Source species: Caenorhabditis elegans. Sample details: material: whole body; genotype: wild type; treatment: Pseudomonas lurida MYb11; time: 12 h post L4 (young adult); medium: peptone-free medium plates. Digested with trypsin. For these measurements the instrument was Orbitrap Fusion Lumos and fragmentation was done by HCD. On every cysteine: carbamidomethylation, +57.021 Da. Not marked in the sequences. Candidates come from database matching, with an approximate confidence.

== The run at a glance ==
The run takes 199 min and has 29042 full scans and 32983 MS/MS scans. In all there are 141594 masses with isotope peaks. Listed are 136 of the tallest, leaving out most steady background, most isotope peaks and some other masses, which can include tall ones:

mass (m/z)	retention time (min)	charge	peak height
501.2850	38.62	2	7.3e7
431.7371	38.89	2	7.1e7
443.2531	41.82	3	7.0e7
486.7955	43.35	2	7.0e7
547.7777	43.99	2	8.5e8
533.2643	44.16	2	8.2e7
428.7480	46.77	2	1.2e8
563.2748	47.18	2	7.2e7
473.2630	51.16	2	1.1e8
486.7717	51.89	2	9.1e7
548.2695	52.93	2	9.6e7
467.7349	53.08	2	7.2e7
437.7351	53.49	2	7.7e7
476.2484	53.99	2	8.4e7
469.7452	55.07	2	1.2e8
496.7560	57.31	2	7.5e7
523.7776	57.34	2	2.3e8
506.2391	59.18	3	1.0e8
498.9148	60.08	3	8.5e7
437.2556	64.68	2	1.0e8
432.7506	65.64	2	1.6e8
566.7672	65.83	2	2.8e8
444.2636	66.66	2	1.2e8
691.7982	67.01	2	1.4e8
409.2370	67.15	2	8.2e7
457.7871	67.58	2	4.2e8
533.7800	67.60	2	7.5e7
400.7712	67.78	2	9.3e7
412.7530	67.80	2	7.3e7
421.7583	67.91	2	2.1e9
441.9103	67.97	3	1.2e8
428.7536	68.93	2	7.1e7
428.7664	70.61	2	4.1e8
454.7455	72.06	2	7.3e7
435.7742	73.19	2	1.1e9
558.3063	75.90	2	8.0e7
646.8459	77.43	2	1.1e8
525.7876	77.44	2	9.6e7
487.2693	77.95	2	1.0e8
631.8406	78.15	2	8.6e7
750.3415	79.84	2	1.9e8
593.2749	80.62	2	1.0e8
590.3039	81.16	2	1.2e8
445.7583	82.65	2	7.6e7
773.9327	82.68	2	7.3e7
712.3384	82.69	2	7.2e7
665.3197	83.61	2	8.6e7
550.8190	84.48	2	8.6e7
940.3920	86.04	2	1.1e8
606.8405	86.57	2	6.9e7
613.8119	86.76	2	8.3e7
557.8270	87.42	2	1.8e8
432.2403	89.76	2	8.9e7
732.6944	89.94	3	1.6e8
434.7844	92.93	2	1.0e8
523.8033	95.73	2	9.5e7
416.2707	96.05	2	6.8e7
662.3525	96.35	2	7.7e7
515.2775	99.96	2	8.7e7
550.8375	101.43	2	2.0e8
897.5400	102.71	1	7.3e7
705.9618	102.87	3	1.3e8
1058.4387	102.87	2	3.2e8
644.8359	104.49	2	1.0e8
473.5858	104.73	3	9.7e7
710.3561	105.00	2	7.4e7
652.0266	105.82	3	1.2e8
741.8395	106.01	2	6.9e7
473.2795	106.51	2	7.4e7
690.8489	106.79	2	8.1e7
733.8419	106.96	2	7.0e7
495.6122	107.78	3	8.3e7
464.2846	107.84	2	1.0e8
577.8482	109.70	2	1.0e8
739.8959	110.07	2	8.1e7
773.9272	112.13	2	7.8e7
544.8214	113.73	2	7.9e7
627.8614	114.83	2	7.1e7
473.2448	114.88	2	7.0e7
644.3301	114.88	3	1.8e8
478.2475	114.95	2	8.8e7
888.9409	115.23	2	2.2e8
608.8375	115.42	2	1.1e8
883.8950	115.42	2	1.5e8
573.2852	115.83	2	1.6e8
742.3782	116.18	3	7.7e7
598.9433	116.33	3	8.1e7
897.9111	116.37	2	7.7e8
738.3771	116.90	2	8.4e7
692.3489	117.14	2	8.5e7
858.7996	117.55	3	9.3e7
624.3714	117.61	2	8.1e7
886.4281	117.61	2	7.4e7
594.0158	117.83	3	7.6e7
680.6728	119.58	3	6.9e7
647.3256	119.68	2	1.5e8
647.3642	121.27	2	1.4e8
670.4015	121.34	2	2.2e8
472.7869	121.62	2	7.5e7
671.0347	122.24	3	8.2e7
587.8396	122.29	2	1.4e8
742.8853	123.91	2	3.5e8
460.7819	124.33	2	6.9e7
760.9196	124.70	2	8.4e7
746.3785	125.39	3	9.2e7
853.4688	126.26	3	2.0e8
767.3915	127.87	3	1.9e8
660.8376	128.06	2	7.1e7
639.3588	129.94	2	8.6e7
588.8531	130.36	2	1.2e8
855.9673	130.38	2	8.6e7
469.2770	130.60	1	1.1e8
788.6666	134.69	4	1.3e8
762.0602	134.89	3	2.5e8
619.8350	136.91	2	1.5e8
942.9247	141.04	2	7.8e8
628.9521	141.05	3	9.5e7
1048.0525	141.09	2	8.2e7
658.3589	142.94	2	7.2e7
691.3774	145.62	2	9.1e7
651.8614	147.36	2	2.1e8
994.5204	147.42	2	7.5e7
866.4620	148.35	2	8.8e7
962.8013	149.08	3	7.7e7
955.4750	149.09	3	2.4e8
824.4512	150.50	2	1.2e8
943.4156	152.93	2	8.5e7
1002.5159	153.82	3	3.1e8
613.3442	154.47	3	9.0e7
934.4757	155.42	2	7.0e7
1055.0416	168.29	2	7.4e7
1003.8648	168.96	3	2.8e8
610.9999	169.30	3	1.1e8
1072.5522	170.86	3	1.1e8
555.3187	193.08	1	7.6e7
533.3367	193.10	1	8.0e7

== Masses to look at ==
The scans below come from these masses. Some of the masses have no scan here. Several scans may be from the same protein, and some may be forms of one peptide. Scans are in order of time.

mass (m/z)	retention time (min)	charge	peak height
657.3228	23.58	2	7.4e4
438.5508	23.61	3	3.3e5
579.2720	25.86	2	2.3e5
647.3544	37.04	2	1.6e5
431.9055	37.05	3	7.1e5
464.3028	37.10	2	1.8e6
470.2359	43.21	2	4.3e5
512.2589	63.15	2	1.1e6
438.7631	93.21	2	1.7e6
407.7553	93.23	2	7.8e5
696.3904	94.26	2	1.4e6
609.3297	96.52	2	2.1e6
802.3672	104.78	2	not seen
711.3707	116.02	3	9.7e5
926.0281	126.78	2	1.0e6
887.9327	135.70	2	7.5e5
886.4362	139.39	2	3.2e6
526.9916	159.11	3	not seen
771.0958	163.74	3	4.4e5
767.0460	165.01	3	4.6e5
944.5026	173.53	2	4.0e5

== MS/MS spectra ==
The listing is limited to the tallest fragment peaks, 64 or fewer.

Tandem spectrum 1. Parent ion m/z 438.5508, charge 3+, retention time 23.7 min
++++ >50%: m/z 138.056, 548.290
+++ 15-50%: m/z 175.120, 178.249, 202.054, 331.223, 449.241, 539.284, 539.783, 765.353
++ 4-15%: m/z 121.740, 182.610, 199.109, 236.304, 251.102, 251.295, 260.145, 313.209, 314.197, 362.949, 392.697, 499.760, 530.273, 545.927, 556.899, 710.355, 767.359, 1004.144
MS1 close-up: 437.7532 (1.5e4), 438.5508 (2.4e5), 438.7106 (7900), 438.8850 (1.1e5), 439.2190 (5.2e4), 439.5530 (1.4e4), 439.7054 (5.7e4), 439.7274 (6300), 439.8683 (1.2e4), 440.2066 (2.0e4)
Likeliest peptide: AM[+15.9949]PTIGHGSDRR
Match confidence: near certain
Alternatives: none found
Interpreted peaks: y1 at 175.120 | PT internal at 199.109 | y2-17 at 314.197 | y2 at 331.223 | y7^2+ at 392.697 | y8^2+ at 449.241 | y9^2+ at 499.760 | b5 at 530.273 | y10-18^2+ at 539.284 | y10-18^2+ M+1 at 539.783 | y10^2+ at 548.290 | y7-17 at 767.359

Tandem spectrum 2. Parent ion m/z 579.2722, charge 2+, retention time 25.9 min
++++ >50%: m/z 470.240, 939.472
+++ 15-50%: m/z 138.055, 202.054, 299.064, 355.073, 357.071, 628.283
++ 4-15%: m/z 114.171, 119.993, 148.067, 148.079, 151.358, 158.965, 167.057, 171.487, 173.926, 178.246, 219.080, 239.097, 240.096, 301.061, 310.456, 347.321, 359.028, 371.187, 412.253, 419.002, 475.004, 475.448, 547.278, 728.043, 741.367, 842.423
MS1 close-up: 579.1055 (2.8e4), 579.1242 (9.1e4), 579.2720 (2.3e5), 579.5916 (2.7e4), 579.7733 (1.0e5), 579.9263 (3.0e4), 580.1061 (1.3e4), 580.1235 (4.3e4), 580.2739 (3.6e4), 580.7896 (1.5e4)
Likeliest peptide: AM[+15.9949]PTIGHGSDR
Match confidence: very likely
Alternatives: none found
Interpreted peaks: b2 at 219.080 | y7^2+ at 371.187 | y9^2+ at 470.240 | parent-64^2+ at 547.278 | y6 at 628.283 | y7 at 741.367 | y8 at 842.423 | y9 at 939.472

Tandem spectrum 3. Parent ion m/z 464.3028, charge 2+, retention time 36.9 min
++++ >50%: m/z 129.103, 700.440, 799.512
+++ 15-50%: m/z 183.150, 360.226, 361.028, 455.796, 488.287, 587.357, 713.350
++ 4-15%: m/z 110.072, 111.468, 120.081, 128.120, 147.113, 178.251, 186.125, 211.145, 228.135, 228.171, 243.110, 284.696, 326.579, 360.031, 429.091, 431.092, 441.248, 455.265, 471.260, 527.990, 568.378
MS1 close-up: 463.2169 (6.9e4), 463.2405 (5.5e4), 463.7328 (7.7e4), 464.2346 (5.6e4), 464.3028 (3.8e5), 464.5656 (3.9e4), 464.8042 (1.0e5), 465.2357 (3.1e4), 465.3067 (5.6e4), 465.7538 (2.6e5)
Likeliest peptide: KVLVQNVK
Match confidence: near certain
Alternatives: none found
Interpreted peaks: y1-18 at 129.103 | y1 at 147.113 | b2-17 at 211.145 | VQ internal at 228.135 | b2 at 228.171 | QN internal at 243.110 | b5^2+ at 284.696 | y3 at 360.226 | VQNV internal at 441.248 | LVQN internal at 455.265 | parent-17^2+ at 455.796 | y4-17 at 471.260 | y4 at 488.287 | b5 at 568.378 | y5 at 587.357 | y6 at 700.440 | y7 at 799.512

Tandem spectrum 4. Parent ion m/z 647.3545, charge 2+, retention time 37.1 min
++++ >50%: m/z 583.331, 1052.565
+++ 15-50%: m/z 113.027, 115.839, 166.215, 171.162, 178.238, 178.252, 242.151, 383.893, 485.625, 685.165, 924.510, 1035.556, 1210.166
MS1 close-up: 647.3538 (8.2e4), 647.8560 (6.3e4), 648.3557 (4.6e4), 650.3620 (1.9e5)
Likeliest peptide: LQQNNIHTVAR
Match confidence: very likely
Alternatives: none found
Interpreted peaks: b2 at 242.151 | y5 at 583.331 | y8 at 924.510 | y9 at 1052.565

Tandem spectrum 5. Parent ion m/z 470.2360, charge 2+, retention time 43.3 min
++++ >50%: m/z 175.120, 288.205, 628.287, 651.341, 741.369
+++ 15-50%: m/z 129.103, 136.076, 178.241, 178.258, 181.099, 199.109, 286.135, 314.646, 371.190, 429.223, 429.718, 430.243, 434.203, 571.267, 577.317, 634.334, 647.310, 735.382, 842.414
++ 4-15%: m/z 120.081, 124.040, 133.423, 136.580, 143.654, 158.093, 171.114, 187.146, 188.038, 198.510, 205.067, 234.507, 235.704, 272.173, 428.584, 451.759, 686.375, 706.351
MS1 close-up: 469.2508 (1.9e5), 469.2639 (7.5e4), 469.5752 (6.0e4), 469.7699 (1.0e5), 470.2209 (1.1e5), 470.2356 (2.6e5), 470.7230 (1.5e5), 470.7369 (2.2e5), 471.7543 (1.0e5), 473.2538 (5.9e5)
Relative to scan 2, this peptide measures about 218.07 Da lighter. Recurring here: that scan's y6, y7, y7^2+ and y8.
Likeliest peptide: PTIGHGSDR
Match confidence: near certain
Alternatives: none found
Interpreted peaks: y1-17 at 158.093 | a2 at 171.114 | y1 at 175.120 | b2-18 at 181.099 | b2 at 199.109 | y5^2+ at 286.135 | y6^2+ at 314.646 | y7^2+ at 371.190 | y4 at 434.203 | y5 at 571.267 | y6 at 628.287 | y7 at 741.369 | y8 at 842.414

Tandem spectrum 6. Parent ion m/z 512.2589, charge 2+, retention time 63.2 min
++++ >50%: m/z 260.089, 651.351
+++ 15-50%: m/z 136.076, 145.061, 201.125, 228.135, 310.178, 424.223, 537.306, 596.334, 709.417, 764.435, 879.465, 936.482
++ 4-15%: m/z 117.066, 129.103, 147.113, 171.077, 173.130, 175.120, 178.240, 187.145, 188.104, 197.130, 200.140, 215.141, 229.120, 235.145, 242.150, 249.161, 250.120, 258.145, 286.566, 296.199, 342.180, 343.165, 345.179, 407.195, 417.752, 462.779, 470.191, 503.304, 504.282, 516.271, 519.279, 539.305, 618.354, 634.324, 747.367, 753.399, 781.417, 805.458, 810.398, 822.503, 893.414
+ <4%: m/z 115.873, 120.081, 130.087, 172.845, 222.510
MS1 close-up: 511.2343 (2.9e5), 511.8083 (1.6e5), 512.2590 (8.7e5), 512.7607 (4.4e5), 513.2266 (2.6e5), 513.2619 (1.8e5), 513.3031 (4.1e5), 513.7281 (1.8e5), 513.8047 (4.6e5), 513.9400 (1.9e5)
Likeliest peptide: SGDININYK
Match confidence: near certain
Alternatives: none found
Interpreted peaks: a2 at 117.066 | y1-18 at 129.103 | y1-17 at 130.087 | Imm-Y at 136.076 | b2 at 145.061 | y1 at 147.113 | IN-28 internal at 200.140 | DI-28 internal at 201.125 | IN internal at 228.135 | DI internal at 229.120 | b3 at 260.089 | y2 at 310.178 | NIN internal at 342.180 | DIN internal at 343.165 | y3-17 at 407.195 | y3 at 424.223 | b5-17 at 470.191 | y4 at 537.306 | y5-17 at 634.324 | y5 at 651.351 | y6 at 764.435 | y7 at 879.465 | y8 at 936.482

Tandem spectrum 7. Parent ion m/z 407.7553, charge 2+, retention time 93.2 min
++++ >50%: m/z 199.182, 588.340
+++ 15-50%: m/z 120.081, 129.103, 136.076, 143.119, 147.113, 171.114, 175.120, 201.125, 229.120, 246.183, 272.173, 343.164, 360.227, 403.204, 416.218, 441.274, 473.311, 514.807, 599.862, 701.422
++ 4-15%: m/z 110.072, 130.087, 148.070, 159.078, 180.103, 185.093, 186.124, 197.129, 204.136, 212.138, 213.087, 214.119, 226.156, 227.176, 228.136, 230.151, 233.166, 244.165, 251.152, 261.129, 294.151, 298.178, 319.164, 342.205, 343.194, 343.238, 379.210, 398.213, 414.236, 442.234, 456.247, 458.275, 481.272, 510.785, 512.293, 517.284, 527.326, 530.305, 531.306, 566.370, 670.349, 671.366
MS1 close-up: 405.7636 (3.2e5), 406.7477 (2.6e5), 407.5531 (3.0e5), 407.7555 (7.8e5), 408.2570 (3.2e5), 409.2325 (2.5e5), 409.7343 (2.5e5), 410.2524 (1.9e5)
Likeliest peptide: LLDLNVK
Match confidence: near certain
Alternatives: none found
Interpreted peaks: y1-18 at 129.103 | y1-17 at 130.087 | y1 at 147.113 | a2 at 199.182 | b2 at 227.176 | y2 at 246.183 | b3 at 342.205 | DLN internal at 343.164 | y3 at 360.227 | DLNV internal at 442.234 | LDLN internal at 456.247 | y4 at 473.311 | y5 at 588.340 | y6 at 701.422

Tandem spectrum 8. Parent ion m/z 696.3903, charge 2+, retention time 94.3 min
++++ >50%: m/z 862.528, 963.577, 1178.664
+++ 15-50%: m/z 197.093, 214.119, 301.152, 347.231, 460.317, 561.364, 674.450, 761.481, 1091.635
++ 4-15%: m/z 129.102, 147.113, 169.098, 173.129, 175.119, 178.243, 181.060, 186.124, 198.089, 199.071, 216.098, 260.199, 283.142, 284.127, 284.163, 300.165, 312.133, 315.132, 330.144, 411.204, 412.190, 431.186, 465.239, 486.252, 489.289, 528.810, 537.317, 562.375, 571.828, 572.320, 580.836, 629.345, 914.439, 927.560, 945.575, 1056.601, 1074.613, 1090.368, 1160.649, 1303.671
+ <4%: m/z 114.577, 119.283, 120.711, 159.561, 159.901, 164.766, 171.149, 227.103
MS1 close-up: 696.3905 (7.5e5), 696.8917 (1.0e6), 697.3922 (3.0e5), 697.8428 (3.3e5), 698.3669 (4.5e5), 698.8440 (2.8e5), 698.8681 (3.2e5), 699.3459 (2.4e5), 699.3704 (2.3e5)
Likeliest peptide: VNSQTTSITLSLK
Match confidence: near certain
Alternatives: none found
Interpreted peaks: y1-18 at 129.102 | y1 at 147.113 | a2 at 186.124 | b2-17 at 197.093 | SQ-18 internal at 198.089 | b2 at 214.119 | SQ internal at 216.098 | y2 at 260.199 | b3-18 at 283.142 | b3-17 at 284.127 | b3 at 301.152 | NSQ-18 internal at 312.133 | NSQ internal at 330.144 | y3 at 347.231 | b4-18 at 411.204 | y4 at 460.317 | y10-18^2+ at 537.317 | y5 at 561.364 | y11-18^2+ at 580.836 | y6 at 674.450 | y7 at 761.481 | y8 at 862.528 | y9-18 at 945.575 | y9 at 963.577 | y10-17 at 1074.613 | y10 at 1091.635 | y11-18 at 1160.649 | y11 at 1178.664

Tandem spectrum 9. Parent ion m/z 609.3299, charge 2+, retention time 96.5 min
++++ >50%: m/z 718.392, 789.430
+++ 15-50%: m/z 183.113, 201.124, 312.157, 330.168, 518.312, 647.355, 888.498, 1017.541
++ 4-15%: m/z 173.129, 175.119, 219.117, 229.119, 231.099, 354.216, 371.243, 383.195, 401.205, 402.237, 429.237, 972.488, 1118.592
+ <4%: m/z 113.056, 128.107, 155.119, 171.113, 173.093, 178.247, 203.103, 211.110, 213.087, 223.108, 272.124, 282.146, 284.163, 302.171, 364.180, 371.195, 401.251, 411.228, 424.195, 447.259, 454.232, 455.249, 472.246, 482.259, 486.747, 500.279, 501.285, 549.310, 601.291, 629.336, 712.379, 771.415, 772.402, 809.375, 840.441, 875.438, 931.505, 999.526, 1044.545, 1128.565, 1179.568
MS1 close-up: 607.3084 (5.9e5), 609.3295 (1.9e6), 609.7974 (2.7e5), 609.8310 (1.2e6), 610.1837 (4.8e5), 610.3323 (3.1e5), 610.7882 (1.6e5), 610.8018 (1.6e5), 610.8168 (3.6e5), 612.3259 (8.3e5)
Likeliest peptide: VTEVAAEFPVR
Match confidence: near certain
Alternatives: none found
Interpreted peaks: VA internal at 171.113 | a2 at 173.129 | y1 at 175.119 | b2-18 at 183.113 | b2 at 201.124 | TE-28 internal at 203.103 | EV-18 internal at 211.110 | TE-18 internal at 213.087 | EV internal at 229.119 | TE internal at 231.099 | AAE internal at 272.124 | a3 at 302.171 | b3-18 at 312.157 | b3 at 330.168 | y3-17 at 354.216 | EVAA internal at 371.195 | y3 at 371.243 | TEVA internal at 401.205 | b4-18 at 411.228 | b4 at 429.237 | b5-18 at 482.259 | b5 at 500.279 | y4-17 at 501.285 | y4 at 518.312 | y5 at 647.355 | y6 at 718.392 | y7-18 at 771.415 | y7-17 at 772.402 | y7 at 789.430 | y8 at 888.498 | y9-18 at 999.526 | y9 at 1017.541 | y10 at 1118.592
Apparently also in the isolation window: M[+15.9949]VPYYFPASK (2+), giving y4 at 402.237 | y5 at 549.310 | y7 at 875.438 | y8 at 972.488

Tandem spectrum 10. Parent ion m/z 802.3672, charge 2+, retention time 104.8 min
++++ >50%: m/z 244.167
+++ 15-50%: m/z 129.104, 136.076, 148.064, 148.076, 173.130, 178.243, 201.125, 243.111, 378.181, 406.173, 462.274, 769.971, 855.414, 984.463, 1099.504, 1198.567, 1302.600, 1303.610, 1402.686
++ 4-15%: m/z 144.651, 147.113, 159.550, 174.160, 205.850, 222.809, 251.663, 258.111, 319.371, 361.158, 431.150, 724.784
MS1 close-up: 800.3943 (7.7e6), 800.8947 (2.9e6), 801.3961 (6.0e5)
Likeliest peptide: YGGGAVDESYFVDPK
Match confidence: very likely
Alternatives: none found
Interpreted peaks: y1-18 at 129.104 | Imm-Y at 136.076 | y1 at 147.113 | GGGA internal at 243.111 | y2 at 244.167 | a5 at 378.181 | b5 at 406.173 | y7 at 855.414 | y8 at 984.463 | y9 at 1099.504 | y10 at 1198.567

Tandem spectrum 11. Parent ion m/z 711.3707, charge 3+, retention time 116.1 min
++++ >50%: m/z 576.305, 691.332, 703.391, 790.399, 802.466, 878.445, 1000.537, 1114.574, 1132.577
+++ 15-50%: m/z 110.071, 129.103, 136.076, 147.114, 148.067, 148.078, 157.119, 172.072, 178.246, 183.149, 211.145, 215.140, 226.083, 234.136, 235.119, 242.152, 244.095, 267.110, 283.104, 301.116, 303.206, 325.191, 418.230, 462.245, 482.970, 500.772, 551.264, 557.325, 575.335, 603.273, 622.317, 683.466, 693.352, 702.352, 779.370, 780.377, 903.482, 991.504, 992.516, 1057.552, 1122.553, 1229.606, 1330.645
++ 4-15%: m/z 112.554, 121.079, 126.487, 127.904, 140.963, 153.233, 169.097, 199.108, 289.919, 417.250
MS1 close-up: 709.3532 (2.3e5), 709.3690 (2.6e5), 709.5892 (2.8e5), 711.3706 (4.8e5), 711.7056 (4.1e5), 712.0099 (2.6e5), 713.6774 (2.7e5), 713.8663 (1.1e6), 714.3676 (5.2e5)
Likeliest peptide: HPNLLQVTDGGPLVDGTN[+0.9840]GVK
Match confidence: very likely
Alternatives: none found
Interpreted peaks: Imm-H at 110.071 | y1-18 at 129.103 | y1 at 147.114 | PL-28 internal at 183.149 | PL internal at 211.145 | b2 at 235.119 | LQ internal at 242.152 | y3 at 303.206 | PNL internal at 325.191 | y4 at 418.230 | b4 at 462.245 | y10^2+ at 500.772 | b5-18 at 557.325 | b5 at 575.335 | y6 at 576.305 | y7 at 691.332 | b6 at 703.391 | y8 at 790.399 | b7 at 802.466 | y9 at 903.482 | y10 at 1000.537 | y11 at 1057.552 | y12 at 1114.574 | b11 at 1132.577 | b12 at 1229.606 | y14 at 1330.645

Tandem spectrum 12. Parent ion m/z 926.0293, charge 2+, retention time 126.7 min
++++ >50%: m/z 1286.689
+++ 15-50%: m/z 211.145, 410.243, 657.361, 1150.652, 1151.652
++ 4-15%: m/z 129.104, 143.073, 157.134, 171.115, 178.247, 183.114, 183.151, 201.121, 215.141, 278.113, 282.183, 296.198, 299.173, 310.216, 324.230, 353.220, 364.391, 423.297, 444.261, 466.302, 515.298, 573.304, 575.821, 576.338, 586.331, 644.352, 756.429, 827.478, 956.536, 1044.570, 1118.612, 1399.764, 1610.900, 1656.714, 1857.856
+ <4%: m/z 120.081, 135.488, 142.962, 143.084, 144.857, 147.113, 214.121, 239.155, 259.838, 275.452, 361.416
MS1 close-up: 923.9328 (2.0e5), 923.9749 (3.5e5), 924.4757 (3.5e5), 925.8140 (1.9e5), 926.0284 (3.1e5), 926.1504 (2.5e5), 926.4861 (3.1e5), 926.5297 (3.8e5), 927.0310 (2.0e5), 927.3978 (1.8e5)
Likeliest peptide: VAAPLLPAYQQLAAPATR
Match confidence: very likely
Alternatives: none found
Interpreted peaks: b2 at 171.115 | APL internal at 282.183 | PLL internal at 324.230 | AAPL internal at 353.220 | y4 at 444.261 | y5 at 515.298 | y6 at 586.331 | y8 at 827.478 | y10 at 1118.612 | y12 at 1286.689 | y13 at 1399.764

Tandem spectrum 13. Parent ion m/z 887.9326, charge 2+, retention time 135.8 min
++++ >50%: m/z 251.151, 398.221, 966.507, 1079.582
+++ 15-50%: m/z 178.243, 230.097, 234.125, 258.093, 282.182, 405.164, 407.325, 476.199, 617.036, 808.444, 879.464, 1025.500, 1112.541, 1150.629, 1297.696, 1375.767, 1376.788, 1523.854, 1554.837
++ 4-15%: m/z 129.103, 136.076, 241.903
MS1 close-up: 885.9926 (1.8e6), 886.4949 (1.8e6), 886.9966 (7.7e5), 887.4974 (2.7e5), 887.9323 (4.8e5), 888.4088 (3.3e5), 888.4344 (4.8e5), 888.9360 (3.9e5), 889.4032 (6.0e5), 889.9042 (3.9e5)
Likeliest peptide: GYPCFALSATAAYLNR
Match confidence: very likely
Alternatives: none found
Interpreted peaks: Imm-Y at 136.076 | PC-28 internal at 230.097 | PC internal at 258.093 | PCF internal at 405.164 | PCFA internal at 476.199 | y7 at 808.444 | y8 at 879.464 | y9 at 966.507 | y10 at 1079.582 | y11 at 1150.629 | y12 at 1297.696

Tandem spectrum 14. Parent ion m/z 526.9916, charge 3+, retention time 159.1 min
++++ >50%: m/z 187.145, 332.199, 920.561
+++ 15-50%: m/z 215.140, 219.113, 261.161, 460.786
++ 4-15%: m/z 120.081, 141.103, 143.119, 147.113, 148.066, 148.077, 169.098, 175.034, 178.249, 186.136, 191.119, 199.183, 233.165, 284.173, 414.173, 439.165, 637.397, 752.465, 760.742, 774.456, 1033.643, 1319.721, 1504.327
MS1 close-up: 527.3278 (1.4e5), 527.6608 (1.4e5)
Likeliest peptide: TLAFLLPAIELLHK
Match confidence: very likely
Alternatives: none found
Interpreted peaks: Imm-F at 120.081 | PA-28 internal at 141.103 | y1 at 147.113 | PA internal at 169.098 | a2 at 187.145 | AF-28 internal at 191.119 | b2 at 215.140 | AF internal at 219.113 | FL-28 internal at 233.165 | FL internal at 261.161 | y2 at 284.173 | LAF internal at 332.199 | y8^2+ at 460.786 | PAIELL internal at 637.397 | y6 at 752.465 | y8 at 920.561 | y9 at 1033.643

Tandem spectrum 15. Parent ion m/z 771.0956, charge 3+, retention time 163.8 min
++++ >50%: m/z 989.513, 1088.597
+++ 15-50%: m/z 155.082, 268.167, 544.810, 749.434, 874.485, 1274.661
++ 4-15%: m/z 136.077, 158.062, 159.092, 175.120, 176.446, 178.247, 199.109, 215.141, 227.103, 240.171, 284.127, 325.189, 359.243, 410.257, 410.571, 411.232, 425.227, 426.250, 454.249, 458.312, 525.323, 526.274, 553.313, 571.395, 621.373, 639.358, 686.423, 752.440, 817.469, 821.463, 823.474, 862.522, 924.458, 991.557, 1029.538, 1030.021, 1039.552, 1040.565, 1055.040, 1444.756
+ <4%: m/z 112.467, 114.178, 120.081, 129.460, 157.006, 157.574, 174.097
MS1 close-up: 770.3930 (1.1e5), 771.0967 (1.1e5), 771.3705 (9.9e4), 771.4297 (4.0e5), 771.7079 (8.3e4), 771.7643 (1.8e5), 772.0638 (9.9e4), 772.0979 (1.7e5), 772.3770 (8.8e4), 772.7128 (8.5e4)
Likeliest peptide: LAPPMVTLLSAEPEIQYVALR
Match confidence: very likely
Alternatives: none found
Interpreted peaks: Imm-Y at 136.077 | y1 at 175.120 | y3 at 359.243 | PPMV internal at 425.227 | y4 at 458.312 | PPMVT internal at 526.274 | y9^2+ at 544.810 | y5 at 621.373 | PPMVTL internal at 639.358 | y6 at 749.434 | b8 at 823.474 | y7 at 862.522 | y8 at 991.557 | y9 at 1088.597

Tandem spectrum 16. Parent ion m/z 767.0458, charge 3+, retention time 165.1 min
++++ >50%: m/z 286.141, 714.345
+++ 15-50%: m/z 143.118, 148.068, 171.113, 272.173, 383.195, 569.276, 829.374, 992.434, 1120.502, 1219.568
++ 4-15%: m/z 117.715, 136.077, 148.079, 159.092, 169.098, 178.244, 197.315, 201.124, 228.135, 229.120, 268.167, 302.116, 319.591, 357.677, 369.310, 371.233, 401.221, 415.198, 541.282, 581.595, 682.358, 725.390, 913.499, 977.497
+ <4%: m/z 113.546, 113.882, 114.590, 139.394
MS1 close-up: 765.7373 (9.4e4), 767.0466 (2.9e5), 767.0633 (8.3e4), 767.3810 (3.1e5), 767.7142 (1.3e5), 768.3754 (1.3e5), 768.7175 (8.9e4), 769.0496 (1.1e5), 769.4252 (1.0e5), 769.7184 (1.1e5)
Likeliest peptide: GLDIPAVDWIVQYDPTDEPR
Match confidence: very likely
Alternatives: none found
Interpreted peaks: Imm-Y at 136.077 | a2 at 143.118 | Imm-W at 159.092 | PA internal at 169.098 | b2 at 171.113 | LD-28 internal at 201.124 | VQ internal at 228.135 | LD internal at 229.120 | PAV internal at 268.167 | y2 at 272.173 | b3 at 286.141 | DW internal at 302.116 | y6^2+ at 357.677 | PAVD internal at 383.195 | y3 at 401.221 | DWI internal at 415.198 | PAVDW internal at 569.276 | PAVDWI internal at 682.358 | y6 at 714.345 | y7 at 829.374 | y8 at 992.434 | y9 at 1120.502 | y10 at 1219.568

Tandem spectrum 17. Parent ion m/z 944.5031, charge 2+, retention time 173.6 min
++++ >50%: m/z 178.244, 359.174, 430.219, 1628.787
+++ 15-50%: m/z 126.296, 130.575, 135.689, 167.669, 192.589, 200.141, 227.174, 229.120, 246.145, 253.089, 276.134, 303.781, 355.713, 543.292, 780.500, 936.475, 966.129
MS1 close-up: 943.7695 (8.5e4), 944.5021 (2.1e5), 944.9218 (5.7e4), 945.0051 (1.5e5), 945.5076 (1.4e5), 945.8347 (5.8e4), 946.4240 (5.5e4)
Likeliest peptide: NLMAIANINEVFQALLN
Match confidence: very likely
Alternatives: none found
Interpreted peaks: a2 at 200.141 | y2-17 at 229.120 | y2 at 246.145 | b3 at 359.174 | b4 at 430.219 | b5 at 543.292

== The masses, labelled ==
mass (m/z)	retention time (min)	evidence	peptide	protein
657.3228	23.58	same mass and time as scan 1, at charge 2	AM[+15.9949]PTIGHGSDRR	rpl-32
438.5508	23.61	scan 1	AM[+15.9949]PTIGHGSDRR	rpl-32
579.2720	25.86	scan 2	AM[+15.9949]PTIGHGSDR	rpl-32
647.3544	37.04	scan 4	LQQNNIHTVAR	apb-1
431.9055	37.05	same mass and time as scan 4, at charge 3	LQQNNIHTVAR	apb-1
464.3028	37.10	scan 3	KVLVQNVK	rpl-32
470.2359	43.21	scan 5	PTIGHGSDR	rpl-32
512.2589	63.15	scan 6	SGDININYK	Carboxypeptidase (K8ESM2)
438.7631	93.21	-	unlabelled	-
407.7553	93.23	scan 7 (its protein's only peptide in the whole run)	LLDLNVK	dhs-13 (rests on one peptide)
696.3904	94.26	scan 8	VNSQTTSITLSLK	apb-1
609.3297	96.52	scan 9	VTEVAAEFPVR	T20B12.7
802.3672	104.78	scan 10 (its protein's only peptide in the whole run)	YGGGAVDESYFVDPK	ctg-1 (rests on one peptide)
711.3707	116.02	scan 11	HPNLLQVTDGGPLVDGTN[+0.9840]GVK	T20B12.7
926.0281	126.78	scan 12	VAAPLLPAYQQLAAPATR	Carboxypeptidase (K8ESM2)
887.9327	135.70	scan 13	GYPCFALSATAAYLNR	Carboxypeptidase (K8ESM2)
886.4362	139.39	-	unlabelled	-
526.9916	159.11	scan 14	TLAFLLPAIELLHK	ATP-dependent RNA helicase (O61815)
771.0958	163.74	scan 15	LAPPMVTLLSAEPEIQYVALR	apb-1
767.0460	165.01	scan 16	GLDIPAVDWIVQYDPTDEPR	ATP-dependent RNA helicase (O61815)
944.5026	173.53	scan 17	NLMAIANINEVFQALLN	apb-1

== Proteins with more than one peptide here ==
- Scans 1, 2, 3 and 5: 4 peptides of 60S ribosomal protein L32 (rpl-32, Q22716). These scans cover residues 53-64 and 75-82 of its 134 residues.
- Scans 4, 8, 15 and 17: 4 peptides of AP complex subunit beta (apb-1, Q9N4F3). These scans cover residues 281-301, 887-897, 924-936 and 939-955 of its 955 residues.
- Scans 6, 12 and 13: 3 peptides of Carboxypeptidase (CELE_Y16B4A.2, K8ESM2). These scans cover residues 322-337, 493-510 and 1769-1777 of its 2161 residues.
- Scans 9 and 11: 2 peptides of Anamorsin homolog (T20B12.7, P41847). These scans cover residues 10-30 and 105-115 of its 238 residues.
- Scans 14 and 16: 2 peptides of ATP-dependent RNA helicase (B0511.6, O61815). These scans cover residues 119-132 and 377-396 of its 544 residues.